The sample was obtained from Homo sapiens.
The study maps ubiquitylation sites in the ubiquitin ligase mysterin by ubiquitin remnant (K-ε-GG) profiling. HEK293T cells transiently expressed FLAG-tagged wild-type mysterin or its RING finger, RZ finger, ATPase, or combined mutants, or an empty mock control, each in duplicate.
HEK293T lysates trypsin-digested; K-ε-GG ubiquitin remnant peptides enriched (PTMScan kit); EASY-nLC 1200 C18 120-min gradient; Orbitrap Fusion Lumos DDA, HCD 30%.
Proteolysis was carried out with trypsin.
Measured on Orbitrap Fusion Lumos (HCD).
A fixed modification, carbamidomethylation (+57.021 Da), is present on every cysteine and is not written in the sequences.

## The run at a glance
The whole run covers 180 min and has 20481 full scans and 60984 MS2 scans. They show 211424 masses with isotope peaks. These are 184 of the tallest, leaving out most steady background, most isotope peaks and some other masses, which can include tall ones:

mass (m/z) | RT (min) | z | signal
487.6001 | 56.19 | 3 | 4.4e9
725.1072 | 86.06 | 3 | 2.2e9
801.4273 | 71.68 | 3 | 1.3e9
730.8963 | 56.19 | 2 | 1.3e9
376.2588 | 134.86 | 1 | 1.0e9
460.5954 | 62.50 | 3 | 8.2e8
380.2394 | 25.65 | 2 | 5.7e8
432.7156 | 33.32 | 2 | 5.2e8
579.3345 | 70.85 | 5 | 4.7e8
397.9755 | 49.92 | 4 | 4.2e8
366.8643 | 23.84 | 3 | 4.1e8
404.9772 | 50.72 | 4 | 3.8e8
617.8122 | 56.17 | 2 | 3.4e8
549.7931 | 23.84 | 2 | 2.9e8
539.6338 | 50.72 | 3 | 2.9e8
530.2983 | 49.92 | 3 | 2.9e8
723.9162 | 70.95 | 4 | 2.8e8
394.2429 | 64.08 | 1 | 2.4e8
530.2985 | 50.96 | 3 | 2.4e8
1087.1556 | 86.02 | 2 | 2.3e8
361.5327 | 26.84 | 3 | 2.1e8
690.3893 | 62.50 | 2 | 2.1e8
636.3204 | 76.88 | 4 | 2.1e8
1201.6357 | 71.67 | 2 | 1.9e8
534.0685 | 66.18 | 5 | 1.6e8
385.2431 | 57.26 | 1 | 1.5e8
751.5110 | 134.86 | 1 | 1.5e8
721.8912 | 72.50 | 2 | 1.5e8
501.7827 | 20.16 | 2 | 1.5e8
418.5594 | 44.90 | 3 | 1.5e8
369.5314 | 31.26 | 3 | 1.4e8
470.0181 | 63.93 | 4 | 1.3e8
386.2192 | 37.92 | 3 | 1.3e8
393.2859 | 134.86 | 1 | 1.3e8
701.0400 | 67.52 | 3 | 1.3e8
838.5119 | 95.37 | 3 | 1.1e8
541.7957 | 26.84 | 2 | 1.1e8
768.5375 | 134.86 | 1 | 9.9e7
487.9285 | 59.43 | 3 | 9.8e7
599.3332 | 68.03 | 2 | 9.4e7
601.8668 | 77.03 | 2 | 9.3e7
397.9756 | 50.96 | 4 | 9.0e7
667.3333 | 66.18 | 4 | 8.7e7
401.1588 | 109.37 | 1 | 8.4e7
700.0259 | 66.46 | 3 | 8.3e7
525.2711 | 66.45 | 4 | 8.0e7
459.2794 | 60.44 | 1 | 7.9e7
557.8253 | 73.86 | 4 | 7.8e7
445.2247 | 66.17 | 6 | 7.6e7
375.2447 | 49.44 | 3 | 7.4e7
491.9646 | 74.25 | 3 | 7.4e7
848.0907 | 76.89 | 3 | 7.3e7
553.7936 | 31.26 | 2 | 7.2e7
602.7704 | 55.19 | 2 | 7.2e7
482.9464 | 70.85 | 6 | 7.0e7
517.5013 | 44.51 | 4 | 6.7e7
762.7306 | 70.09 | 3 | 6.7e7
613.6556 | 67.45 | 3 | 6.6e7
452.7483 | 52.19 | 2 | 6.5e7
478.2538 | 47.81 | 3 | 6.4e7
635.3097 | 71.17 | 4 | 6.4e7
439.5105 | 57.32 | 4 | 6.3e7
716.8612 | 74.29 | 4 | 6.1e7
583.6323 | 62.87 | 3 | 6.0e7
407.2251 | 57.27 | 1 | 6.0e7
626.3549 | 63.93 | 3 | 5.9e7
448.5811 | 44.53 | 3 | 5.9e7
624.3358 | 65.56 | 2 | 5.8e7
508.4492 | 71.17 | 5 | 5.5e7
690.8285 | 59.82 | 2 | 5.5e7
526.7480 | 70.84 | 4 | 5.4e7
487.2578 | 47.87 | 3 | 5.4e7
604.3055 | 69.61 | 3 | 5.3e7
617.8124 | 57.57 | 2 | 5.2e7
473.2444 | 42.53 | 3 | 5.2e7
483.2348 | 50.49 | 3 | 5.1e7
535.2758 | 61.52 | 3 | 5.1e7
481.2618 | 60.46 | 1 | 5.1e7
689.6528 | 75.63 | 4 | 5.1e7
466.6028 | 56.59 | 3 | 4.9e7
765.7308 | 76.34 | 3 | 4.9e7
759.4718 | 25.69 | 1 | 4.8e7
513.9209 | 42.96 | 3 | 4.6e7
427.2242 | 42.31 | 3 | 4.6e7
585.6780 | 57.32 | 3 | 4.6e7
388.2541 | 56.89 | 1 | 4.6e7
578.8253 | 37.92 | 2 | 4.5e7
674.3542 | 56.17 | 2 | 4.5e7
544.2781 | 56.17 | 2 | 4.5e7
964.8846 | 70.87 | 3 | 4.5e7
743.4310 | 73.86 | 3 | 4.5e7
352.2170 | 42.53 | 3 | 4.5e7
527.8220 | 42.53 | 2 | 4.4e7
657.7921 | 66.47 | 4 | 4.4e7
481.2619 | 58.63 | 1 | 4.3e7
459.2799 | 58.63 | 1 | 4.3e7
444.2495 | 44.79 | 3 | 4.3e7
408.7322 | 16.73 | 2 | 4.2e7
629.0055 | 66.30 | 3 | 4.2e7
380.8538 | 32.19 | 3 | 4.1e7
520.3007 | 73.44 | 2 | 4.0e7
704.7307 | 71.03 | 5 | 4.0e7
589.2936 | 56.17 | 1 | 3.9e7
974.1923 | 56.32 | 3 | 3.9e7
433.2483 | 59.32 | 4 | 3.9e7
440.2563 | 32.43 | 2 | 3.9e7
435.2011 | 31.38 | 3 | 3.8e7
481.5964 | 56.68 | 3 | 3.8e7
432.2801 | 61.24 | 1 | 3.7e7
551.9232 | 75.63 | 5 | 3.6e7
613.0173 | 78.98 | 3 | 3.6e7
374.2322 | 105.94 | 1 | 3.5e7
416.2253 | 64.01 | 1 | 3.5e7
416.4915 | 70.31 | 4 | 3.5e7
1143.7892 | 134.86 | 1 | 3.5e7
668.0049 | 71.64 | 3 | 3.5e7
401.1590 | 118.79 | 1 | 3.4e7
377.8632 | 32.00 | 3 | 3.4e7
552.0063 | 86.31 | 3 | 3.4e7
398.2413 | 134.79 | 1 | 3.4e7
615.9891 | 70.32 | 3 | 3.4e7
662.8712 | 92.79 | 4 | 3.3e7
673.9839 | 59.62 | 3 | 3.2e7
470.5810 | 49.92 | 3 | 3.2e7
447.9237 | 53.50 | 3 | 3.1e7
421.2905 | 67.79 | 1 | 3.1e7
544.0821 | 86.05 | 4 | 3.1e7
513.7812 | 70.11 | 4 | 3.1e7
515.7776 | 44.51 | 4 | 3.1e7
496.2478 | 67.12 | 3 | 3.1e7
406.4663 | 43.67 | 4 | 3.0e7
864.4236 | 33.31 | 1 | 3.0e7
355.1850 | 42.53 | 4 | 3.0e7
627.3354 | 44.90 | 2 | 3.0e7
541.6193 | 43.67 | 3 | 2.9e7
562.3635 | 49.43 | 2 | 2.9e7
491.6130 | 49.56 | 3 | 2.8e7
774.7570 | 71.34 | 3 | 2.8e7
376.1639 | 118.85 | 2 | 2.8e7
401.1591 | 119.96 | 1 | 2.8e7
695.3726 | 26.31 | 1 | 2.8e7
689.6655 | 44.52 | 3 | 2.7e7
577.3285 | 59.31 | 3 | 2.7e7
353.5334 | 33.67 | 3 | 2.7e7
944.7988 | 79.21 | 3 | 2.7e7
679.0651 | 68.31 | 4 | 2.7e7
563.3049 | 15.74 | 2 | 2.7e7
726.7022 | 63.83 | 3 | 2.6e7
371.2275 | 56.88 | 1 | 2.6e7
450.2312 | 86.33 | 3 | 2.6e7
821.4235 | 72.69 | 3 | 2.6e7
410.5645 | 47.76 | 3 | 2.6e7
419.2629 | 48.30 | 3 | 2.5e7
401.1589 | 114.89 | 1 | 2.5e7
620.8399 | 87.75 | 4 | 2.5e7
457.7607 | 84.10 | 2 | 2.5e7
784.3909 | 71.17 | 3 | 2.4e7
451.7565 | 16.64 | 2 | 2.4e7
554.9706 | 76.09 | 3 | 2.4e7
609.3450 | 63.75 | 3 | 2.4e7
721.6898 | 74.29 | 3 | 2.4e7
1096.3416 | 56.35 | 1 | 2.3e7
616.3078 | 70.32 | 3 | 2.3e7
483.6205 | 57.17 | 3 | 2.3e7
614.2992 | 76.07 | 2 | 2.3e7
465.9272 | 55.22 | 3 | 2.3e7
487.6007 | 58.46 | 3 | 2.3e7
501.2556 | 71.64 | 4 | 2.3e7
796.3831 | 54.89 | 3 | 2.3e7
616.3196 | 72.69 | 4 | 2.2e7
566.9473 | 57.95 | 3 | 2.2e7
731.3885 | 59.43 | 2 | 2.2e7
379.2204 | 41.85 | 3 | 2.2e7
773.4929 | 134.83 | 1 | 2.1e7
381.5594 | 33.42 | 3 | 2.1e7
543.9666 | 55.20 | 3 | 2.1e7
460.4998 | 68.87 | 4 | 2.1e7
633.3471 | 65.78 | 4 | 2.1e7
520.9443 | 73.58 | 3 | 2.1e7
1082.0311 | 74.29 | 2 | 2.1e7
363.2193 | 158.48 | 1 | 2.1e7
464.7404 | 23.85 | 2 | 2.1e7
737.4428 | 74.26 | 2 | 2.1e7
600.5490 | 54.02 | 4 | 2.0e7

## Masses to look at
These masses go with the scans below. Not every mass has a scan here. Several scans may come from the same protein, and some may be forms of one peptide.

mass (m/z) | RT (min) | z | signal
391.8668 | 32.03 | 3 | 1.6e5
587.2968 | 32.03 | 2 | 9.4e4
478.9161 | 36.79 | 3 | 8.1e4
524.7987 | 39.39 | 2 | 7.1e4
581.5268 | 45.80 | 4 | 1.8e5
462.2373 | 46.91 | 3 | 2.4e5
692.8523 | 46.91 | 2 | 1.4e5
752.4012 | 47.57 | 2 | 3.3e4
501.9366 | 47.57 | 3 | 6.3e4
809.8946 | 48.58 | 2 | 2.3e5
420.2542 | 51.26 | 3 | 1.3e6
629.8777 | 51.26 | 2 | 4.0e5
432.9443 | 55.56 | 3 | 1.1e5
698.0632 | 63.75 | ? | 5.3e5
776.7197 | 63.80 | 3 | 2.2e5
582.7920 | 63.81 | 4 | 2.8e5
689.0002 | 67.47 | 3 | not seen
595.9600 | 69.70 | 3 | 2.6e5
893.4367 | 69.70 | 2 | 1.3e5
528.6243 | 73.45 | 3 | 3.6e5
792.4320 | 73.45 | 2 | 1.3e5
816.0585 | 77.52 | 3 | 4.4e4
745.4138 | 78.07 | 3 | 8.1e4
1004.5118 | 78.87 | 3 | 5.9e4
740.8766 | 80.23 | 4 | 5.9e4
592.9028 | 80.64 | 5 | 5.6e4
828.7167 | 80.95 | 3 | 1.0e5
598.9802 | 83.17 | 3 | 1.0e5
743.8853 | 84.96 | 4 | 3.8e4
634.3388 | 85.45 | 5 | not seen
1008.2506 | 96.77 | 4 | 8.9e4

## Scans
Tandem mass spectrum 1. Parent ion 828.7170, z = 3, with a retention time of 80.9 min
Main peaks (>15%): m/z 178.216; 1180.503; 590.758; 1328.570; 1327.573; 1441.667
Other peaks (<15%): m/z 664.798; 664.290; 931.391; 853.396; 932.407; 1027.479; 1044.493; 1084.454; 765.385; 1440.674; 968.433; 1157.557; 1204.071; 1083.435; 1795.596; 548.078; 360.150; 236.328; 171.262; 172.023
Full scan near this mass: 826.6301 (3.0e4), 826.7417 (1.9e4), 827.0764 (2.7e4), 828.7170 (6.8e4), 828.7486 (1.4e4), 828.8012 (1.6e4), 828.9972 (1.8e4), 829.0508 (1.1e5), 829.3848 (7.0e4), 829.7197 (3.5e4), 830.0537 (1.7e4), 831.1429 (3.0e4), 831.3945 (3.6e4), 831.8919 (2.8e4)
Fragment ions: 360.150: b4, 590.758: y8^2, 664.290: y9^2, 853.396: y5, 931.391: b9, 968.433: y6, 1044.493: b10, 1083.435: y7, 1157.557: b11, 1180.503: y8, 1327.573: y9, 1328.570: y9 isotope, 1440.674: y10, 1441.667: y10 isotope
Best hit: TSGNVEDDLIIFPDDCEFK(+114.04)R, probability 0.90

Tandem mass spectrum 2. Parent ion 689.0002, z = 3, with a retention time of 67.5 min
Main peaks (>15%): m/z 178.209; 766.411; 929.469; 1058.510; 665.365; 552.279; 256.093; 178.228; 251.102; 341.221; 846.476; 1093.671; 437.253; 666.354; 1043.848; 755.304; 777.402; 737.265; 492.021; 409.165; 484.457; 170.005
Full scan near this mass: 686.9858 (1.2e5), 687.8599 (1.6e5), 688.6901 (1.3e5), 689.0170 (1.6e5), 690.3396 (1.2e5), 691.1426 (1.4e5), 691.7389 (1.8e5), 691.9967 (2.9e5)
Fragment ions: 256.093: b3-H2O, 437.253: y3, 552.279: y4, 665.365: y5, 766.411: y6, 929.469: y7, 1058.510: y8
Best hit: GTDYQLSK(+114.04)EYTLDVYR, probability 0.90

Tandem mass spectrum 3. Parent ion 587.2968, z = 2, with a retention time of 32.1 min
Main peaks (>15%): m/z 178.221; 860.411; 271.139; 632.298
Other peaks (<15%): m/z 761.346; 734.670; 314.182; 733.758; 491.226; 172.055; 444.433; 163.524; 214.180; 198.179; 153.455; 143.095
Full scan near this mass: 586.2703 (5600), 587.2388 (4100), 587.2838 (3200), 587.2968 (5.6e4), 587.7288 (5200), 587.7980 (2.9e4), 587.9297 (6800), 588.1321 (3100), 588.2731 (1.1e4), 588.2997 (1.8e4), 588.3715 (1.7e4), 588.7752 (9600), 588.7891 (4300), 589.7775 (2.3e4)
Fragment ions: 314.182: b2, 491.226: b8-H2O^2, 632.298: y5, 761.346: y6, 860.411: y7
Best hit: AK(+114.04)VENEVDR, probability 0.90

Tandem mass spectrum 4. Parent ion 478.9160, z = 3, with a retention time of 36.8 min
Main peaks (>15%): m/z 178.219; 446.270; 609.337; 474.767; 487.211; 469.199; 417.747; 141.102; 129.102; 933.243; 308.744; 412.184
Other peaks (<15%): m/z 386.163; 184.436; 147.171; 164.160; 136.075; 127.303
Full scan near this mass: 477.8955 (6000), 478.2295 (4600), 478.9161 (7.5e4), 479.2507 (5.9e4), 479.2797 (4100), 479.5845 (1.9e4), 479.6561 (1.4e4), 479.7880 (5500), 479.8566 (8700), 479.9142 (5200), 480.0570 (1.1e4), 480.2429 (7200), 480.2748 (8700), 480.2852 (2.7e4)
Fragment ions: 136.075: immonium Y, 446.270: y4, 469.199: b3-H2O, 474.767: y7^2, 487.211: b3, 609.337: y5
Best hit: EK(+114.04)DPK(+114.04)YSALR, probability 0.35

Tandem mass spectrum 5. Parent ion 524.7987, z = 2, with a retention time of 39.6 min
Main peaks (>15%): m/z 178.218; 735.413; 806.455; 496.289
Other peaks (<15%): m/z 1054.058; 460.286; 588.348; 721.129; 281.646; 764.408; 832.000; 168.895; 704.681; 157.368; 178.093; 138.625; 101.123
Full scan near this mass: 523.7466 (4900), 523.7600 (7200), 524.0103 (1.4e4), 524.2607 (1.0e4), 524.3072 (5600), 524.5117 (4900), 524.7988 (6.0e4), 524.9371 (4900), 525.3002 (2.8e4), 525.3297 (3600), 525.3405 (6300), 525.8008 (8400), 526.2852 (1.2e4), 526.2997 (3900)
Fragment ions: 460.286: y4, 588.348: y5, 735.413: y6, 806.455: y7
Best hit: K(+114.04)AFQATLR, probability 0.99

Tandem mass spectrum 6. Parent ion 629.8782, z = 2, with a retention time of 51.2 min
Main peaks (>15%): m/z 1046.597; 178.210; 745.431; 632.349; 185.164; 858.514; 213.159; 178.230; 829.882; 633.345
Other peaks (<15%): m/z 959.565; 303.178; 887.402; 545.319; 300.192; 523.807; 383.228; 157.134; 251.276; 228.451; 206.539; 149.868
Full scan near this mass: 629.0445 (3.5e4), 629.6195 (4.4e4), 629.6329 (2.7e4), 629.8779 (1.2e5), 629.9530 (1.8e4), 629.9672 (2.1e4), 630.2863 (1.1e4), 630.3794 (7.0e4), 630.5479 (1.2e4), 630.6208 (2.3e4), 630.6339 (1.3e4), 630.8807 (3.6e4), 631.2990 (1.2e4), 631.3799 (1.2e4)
Fragment ions: 185.164: a2, 213.159: b2, 300.192: b3, 303.178: y3, 383.228: b4-H2O, 523.807: y9^2, 545.319: y4, 632.349: y5, 745.431: y6, 858.514: y7, 959.565: y8, 1046.597: y9
Best hit: LVSTLISK(+114.04)AGR, probability 0.99

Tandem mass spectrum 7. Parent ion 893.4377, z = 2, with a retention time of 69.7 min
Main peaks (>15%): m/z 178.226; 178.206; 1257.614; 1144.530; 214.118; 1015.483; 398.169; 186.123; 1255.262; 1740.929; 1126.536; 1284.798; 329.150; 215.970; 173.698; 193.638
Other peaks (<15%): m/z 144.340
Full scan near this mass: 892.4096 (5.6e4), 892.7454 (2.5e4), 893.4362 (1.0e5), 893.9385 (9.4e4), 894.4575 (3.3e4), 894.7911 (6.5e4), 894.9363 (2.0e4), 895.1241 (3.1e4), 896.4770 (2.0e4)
Fragment ions: 186.123: a2, 214.118: b2, 329.150: b3, 398.169: b4-H2O, 1015.483: y7, 1126.536: y8-H2O, 1144.530: y8, 1257.614: y9
Best hit: NVDSILEDYANYK(+114.04)K, probability 0.85; NVDSILEDYANYKK(+114.04), probability 0.05
The peaks do not settle the modification site.

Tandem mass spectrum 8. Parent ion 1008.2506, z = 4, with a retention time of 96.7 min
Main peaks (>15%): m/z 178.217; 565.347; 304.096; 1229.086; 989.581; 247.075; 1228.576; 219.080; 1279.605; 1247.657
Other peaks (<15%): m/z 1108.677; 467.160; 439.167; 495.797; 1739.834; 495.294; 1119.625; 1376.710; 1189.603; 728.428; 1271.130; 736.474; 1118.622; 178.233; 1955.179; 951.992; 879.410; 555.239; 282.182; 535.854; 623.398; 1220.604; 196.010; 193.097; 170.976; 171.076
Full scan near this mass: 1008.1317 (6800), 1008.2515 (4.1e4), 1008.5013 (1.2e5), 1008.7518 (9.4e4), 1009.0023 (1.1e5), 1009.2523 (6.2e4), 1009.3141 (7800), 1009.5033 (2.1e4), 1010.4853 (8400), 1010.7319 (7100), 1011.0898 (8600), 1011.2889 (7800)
Fragment ions: 219.080: a2, 247.075: b2, 282.182: internal-PLA, 304.096: b3, 439.167: a4, 467.160: b4, 495.294: y9^2, 495.797: y9^2 isotope, 555.239: internal-PDGADV, 565.347: y5, 736.474: internal-PLAVK(+114.04)L, 989.581: y9, 1118.622: y10, 1228.576: y22^2, 1229.086: y22^2 isotope, 1247.657: y11, 1376.710: y12
Best hit: DMGYPLAVK(+114.04)LGTITPDGADVYSFQEEEPVLDPHLAK, probability 0.90

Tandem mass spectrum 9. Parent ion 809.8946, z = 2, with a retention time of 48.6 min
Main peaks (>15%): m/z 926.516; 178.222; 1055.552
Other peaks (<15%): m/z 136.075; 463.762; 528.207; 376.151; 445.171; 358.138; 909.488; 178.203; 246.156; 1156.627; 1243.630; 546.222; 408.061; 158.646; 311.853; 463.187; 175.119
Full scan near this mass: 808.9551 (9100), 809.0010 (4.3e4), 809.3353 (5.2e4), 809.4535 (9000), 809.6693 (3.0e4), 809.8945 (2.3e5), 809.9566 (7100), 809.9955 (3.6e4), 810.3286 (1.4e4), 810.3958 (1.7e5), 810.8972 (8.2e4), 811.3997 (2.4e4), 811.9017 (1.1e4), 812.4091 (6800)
Fragment ions: 136.075: immonium Y, 175.119: y1, 246.156: y2, 358.138: b3-H2O, 376.151: b3, 445.171: b4-H2O, 463.187: b4, 463.762: y7^2, 546.222: b5-H2O, 909.488: y7-NH3, 926.516: y7, 1055.552: y8, 1156.627: y9, 1243.630: y10
Best hit: (-17.03)-QTYSTEPNNLK(+114.04)AR, probability 0.99

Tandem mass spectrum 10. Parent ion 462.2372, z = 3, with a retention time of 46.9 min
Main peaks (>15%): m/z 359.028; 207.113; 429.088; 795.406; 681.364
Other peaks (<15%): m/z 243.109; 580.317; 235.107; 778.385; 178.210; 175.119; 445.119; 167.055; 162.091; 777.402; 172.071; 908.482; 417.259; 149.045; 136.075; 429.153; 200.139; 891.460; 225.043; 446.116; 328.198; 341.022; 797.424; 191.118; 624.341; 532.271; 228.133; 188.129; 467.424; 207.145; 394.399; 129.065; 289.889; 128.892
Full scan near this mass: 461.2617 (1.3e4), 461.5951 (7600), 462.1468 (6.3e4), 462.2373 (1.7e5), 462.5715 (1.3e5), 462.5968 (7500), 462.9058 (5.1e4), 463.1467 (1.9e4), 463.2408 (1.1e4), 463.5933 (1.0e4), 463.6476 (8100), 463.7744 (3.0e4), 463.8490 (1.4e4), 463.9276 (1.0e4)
Fragment ions: 136.075: immonium Y, 175.119: y1, 207.113: a2, 235.107: b2, 243.109: internal-AGN, 417.259: y2, 580.317: y3, 681.364: y4, 777.402: y5-H2O, 778.385: y5-NH3, 795.406: y5, 891.460: y6-NH3, 908.482: y6
Best hit: SFAGNLNTYK(+114.04)R, probability 0.99

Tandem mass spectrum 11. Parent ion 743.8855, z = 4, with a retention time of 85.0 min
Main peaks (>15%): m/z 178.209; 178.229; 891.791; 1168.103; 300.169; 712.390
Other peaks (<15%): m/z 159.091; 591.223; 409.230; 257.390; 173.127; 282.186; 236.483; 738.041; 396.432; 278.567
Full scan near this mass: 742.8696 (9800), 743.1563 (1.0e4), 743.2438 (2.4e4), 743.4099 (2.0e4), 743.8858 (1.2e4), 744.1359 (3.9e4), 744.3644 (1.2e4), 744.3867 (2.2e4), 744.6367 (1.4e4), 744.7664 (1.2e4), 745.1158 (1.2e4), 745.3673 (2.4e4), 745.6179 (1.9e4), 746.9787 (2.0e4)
Fragment ions: 159.091: immonium W, 300.169: b2, 409.230: y3, 712.390: y6, 891.791: y22^3
Best hit: IWPEIK(+114.04)VPRPDALDNESWGFVHPR, probability 0.60

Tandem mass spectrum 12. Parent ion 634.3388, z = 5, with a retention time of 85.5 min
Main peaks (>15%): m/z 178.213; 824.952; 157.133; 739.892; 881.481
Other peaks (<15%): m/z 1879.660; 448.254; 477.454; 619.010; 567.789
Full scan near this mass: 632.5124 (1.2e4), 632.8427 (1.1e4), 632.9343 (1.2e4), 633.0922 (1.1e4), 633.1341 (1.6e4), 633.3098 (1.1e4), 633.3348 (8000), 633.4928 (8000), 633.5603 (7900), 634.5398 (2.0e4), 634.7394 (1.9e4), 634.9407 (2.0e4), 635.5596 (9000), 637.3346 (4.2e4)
Fragment ions: 157.133: a2, 739.892: y11^2, 824.952: y13^2, 881.481: y14^2
Best hit: ALSCLGPTHMGPLALGILK(+114.04)LEHCPQALR, probability 0.60

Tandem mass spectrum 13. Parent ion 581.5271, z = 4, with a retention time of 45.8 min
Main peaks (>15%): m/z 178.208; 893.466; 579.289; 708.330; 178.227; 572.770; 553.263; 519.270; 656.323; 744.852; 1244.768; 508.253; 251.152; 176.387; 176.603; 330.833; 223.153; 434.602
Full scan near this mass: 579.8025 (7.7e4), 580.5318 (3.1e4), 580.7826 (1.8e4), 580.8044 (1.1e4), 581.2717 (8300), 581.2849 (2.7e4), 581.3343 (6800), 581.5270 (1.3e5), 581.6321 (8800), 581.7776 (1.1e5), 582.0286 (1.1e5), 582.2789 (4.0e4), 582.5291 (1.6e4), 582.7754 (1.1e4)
Fragment ions: 223.153: a2, 251.152: b2, 508.253: b4, 519.270: y3, 572.770: y9^2, 579.289: b5, 656.323: y4, 708.330: b6
Best hit: HLQEAEQTK(+114.04)NSGTEHWWK, probability 0.90

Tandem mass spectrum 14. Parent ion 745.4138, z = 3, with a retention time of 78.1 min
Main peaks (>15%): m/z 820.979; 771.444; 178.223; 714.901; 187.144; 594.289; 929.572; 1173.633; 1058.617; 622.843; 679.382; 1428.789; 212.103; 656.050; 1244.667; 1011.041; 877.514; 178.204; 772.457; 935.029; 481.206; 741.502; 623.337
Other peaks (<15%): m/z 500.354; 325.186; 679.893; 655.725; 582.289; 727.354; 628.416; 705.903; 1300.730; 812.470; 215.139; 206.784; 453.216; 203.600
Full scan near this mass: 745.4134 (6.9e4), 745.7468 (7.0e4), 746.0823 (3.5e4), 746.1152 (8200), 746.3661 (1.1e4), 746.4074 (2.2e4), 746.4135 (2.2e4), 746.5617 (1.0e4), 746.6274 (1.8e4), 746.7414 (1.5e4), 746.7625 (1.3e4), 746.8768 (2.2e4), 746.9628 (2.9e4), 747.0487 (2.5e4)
Fragment ions: 212.103: internal-PN, 325.186: internal-PNI, 481.206: b5, 594.289: b6, 622.843: y11^2, 679.382: y12^2, 705.903: y13-H2O^2, 714.901: y13^2, 771.444: y14^2, 812.470: y15-NH3^2, 820.979: y15^2, 877.514: y16^2, 1173.633: y10, 1244.667: y11, 1428.789: y13
Best hit: (-17.03)-QASPNIVIALAGNK(+114.04)ADLASKR, probability 0.50; (-17.03)-QASPNIVIALAGNKADLASK(+114.04)R, probability 0.40
The peaks do not settle the modification site.

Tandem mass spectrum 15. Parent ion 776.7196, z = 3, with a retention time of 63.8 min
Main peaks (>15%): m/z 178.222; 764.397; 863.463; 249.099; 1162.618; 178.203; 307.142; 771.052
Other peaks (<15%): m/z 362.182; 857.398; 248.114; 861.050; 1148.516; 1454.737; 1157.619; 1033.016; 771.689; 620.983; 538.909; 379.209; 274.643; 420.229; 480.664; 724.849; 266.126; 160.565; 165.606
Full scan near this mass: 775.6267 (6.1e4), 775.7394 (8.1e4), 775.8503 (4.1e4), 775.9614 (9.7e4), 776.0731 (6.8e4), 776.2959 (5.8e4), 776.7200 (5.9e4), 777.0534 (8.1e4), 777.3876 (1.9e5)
Fragment ions: 248.114: b2-H2O, 249.099: b2-NH3, 266.126: b2, 307.142: y2, 362.182: b3-NH3, 379.209: b3, 420.229: y3, 764.397: y7, 771.052: precursor-NH3^3, 857.398: b7-NH3, 863.463: y8, 1148.516: b9-H2O, 1162.618: y10, 1454.737: y12
Best hit: QHLFYGQYEGK(+114.04)VSSVALCK, probability 0.90

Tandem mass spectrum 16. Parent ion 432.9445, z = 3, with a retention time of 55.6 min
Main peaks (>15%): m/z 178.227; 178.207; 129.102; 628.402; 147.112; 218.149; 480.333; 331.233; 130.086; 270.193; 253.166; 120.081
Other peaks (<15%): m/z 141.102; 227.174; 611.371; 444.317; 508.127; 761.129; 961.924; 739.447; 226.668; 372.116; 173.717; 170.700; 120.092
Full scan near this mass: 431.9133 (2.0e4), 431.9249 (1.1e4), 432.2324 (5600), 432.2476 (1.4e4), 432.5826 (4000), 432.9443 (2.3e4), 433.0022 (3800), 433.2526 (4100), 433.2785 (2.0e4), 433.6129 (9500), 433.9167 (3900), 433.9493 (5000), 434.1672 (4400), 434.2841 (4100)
Fragment ions: 129.102: y1-H2O, 130.086: y1-NH3, 147.112: y1, 218.149: y2, 253.166: b2-NH3, 270.193: b2, 331.233: y3, 444.317: y4, 480.333: b4, 611.371: b5
Best hit: LRPLMK(+114.04)ILAK, probability 0.99

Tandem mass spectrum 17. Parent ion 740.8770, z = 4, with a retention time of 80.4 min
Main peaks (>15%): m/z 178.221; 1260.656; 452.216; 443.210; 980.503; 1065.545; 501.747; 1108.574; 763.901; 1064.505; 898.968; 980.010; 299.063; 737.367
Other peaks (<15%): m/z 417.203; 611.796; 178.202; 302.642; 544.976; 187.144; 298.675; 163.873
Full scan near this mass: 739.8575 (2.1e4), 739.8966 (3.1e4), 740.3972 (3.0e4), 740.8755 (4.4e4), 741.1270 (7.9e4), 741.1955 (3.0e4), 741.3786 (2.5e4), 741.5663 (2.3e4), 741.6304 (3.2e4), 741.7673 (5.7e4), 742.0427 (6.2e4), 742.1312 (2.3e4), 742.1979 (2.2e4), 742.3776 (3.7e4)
Fragment ions: 302.642: y5-H2O^2, 443.210: b8-H2O^2, 452.216: b8^2, 501.747: b9^2, 611.796: b11^2, 980.010: y17^2, 1108.574: y20^2, 1260.656: y11
Best hit: HYHGHLSAVYGLDLHPTIDVLVTCSR, probability 0.60

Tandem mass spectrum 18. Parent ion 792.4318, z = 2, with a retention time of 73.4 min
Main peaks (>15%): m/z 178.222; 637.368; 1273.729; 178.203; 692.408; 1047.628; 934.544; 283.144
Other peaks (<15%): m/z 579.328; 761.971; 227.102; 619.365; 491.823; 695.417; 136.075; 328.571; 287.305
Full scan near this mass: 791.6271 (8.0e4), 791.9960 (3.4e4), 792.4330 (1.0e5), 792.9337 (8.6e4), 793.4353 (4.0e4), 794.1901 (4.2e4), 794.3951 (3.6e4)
Fragment ions: 136.075: immonium Y, 227.102: internal-PE, 283.144: a2, 579.328: y5, 637.368: y10^2, 692.408: y6, 934.544: y7, 1047.628: y8, 1273.729: y10
Best hit: FYPELK(+114.04)LAYAVR, probability 0.90

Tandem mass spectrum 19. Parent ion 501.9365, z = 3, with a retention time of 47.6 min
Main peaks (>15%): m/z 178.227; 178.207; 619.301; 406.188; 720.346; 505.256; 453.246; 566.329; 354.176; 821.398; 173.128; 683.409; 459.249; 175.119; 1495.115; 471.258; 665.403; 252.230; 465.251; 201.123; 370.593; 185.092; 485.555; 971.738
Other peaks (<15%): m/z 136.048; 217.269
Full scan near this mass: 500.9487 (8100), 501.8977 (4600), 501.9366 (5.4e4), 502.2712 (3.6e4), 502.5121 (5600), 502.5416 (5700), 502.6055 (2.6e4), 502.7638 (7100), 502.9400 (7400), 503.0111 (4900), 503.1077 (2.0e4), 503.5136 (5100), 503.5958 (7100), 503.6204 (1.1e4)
Fragment ions: 173.128: internal-VT-CO, 175.119: y1, 201.123: internal-VT, 354.176: b2-H2O, 406.188: y3, 453.246: b3-H2O, 471.258: b3, 505.256: y4, 566.329: b4-H2O, 619.301: y5, 665.403: b5-H2O, 683.409: b5, 720.346: y6, 821.398: y7
Best hit: EK(+114.04)VLVTTNVCAR, probability 0.99

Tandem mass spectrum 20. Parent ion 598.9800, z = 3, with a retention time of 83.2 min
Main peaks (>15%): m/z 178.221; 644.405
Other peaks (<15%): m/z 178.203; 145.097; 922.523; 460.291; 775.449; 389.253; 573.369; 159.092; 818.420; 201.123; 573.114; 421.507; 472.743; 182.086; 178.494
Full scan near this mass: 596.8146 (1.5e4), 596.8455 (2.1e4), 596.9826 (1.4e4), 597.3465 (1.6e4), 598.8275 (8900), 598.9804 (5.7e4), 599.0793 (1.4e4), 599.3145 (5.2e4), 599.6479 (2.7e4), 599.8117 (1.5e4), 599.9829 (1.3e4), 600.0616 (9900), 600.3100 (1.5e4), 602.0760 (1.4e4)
Fragment ions: 145.097: a2, 389.253: y2, 460.291: y3, 573.369: y4, 644.405: y5, 775.449: y6, 922.523: y7
Best hit: TAMNVNEIFMAIAK(+114.04)K, probability 0.85

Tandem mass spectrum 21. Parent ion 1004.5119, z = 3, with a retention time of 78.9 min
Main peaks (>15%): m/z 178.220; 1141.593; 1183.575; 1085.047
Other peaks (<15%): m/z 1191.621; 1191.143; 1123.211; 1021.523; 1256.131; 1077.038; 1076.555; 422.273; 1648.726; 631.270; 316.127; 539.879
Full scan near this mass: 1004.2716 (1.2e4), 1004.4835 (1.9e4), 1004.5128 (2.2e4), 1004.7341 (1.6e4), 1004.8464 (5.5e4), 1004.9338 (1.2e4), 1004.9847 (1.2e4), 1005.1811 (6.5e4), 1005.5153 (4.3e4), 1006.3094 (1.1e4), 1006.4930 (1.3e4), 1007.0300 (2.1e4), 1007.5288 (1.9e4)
Fragment ions: 631.270: b5, 1085.047: y19^2, 1141.593: y20^2, 1183.575: y11
Best hit: VSEWEVIQESGTK(+114.04)LKPMYGPGYTGLK, probability 0.30; VSEWEVIQESGTKLK(+114.04)PMYGPGYTGLK, probability 0.25
The peaks do not settle the modification site.

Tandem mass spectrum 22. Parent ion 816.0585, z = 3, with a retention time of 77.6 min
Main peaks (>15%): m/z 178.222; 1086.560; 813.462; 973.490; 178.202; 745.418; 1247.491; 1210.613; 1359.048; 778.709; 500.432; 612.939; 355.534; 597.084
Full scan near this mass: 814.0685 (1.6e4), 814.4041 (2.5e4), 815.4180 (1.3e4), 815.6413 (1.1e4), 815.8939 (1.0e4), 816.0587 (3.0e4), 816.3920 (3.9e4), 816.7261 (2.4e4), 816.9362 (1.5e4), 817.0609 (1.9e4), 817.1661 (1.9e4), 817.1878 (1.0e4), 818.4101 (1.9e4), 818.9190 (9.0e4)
Fragment ions: 813.462: y6, 973.490: y7, 1086.560: y8, 1247.491: b11
Best hit: NCNHFSSALSEILCGK(+114.04)EIPR, probability 0.60

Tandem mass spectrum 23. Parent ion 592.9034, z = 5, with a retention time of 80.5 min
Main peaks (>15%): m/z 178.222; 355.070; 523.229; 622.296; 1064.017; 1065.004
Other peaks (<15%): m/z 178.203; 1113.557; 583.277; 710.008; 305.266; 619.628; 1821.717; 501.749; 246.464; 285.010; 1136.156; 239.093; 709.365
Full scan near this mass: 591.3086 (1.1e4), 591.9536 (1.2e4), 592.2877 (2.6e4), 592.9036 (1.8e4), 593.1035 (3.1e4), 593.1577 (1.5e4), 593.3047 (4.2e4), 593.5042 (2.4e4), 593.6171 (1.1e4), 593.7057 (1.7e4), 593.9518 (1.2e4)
Fragment ions: 501.749: b9^2, 523.229: y4, 583.277: b10^2, 622.296: y5, 1064.017: b19^2, 1113.557: b20^2
Best hit: HYHGHLSAVYGLDLHPTIDVLVTCSR, probability 0.60

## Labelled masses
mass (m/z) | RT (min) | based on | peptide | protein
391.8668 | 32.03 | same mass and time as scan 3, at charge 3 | AK(+114.04)VENEVDR | TSPAN3
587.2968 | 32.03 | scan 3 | AK(+114.04)VENEVDR | TSPAN3
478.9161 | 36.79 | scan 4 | EK(+114.04)DPK(+114.04)YSALR (only a guess) | TMEM205, if the peptide is right
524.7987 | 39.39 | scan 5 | K(+114.04)AFQATLR | BRAT1
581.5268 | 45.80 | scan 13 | HLQEAEQTK(+114.04)NSGTEHWWK | IPO9
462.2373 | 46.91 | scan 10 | SFAGNLNTYK(+114.04)R | PFKP
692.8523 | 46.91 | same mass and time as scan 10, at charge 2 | SFAGNLNTYK(+114.04)R | PFKP
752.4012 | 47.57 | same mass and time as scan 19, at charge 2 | EK(+114.04)VLVTTNVCAR | DDX19A (or a close relative)
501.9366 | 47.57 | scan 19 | EK(+114.04)VLVTTNVCAR | DDX19A (or a close relative)
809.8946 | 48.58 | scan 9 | (-17.03)-QTYSTEPNNLK(+114.04)AR | RPL28
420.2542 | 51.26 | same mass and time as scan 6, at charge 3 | LVSTLISK(+114.04)AGR | IPO9
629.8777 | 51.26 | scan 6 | LVSTLISK(+114.04)AGR | IPO9
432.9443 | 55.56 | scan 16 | LRPLMK(+114.04)ILAK | PFKP
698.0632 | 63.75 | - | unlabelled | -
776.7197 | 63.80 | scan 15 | QHLFYGQYEGK(+114.04)VSSVALCK | IPO9
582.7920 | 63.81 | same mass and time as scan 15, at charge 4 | QHLFYGQYEGK(+114.04)VSSVALCK | IPO9
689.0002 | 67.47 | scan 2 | GTDYQLSK(+114.04)EYTLDVYR | YARS1
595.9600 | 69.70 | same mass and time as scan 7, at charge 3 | NVDSILEDYANYK(+114.04)K (site uncertain) | MORF4L1
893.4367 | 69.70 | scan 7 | NVDSILEDYANYK(+114.04)K (site uncertain) | MORF4L1
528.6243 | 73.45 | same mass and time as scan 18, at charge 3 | FYPELK(+114.04)LAYAVR | DDX19A (or a close relative)
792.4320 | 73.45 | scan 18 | FYPELK(+114.04)LAYAVR | DDX19A (or a close relative)
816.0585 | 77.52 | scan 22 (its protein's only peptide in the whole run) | NCNHFSSALSEILCGK(+114.04)EIPR (uncertain) | DESI2, if the peptide is right (rests on one peptide)
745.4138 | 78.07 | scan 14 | (-17.03)-QASPNIVIALAGNK(+114.04)ADLASKR (site uncertain) | RAB5C
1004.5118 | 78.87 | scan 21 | VSEWEVIQESGTK(+114.04)LKPMYGPGYTGLK (only a guess) | USP13, if the peptide is right
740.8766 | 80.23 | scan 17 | HYHGHLSAVYGLDLHPTIDVLVTCSR (uncertain) | PLRG1, if the peptide is right
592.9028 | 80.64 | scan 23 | HYHGHLSAVYGLDLHPTIDVLVTCSR (uncertain) | PLRG1, if the peptide is right
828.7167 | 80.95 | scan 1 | TSGNVEDDLIIFPDDCEFK(+114.04)R | ADRM1
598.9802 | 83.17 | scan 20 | TAMNVNEIFMAIAK(+114.04)K | RAB5C
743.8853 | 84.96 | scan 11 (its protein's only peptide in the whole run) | IWPEIK(+114.04)VPRPDALDNESWGFVHPR (uncertain) | RETREG3, if the peptide is right (rests on one peptide)
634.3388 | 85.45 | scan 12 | ALSCLGPTHMGPLALGILK(+114.04)LEHCPQALR (uncertain) | BRAT1, if the peptide is right
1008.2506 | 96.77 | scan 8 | DMGYPLAVK(+114.04)LGTITPDGADVYSFQEEEPVLDPHLAK | USP13

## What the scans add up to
- Scans 6, 13 and 15: 3 peptides of Importin-9 (IPO9, Q96P70). These scans cover residues 428-445, 766-776 and 847-865 of its 1041 residues.
- Scans 10 and 16: 2 peptides of ATP-dependent 6-phosphofructokinase, platelet type (PFKP, Q01813). These scans cover residues 386-396 and 754-763 of its 784 residues.
- Scans 14 and 20: 2 peptides of Ras-related protein Rab-5C (RAB5C, P51148). These scans cover residues 122-142 and 167-181 of its 216 residues.
- Scans 18 and 19: 2 peptides of ATP-dependent RNA helicase DDX19A (DDX19A, Q9NUU7). These scans cover residues 187-198 and 383-394 of its 478 residues. Each could also come from a close relative.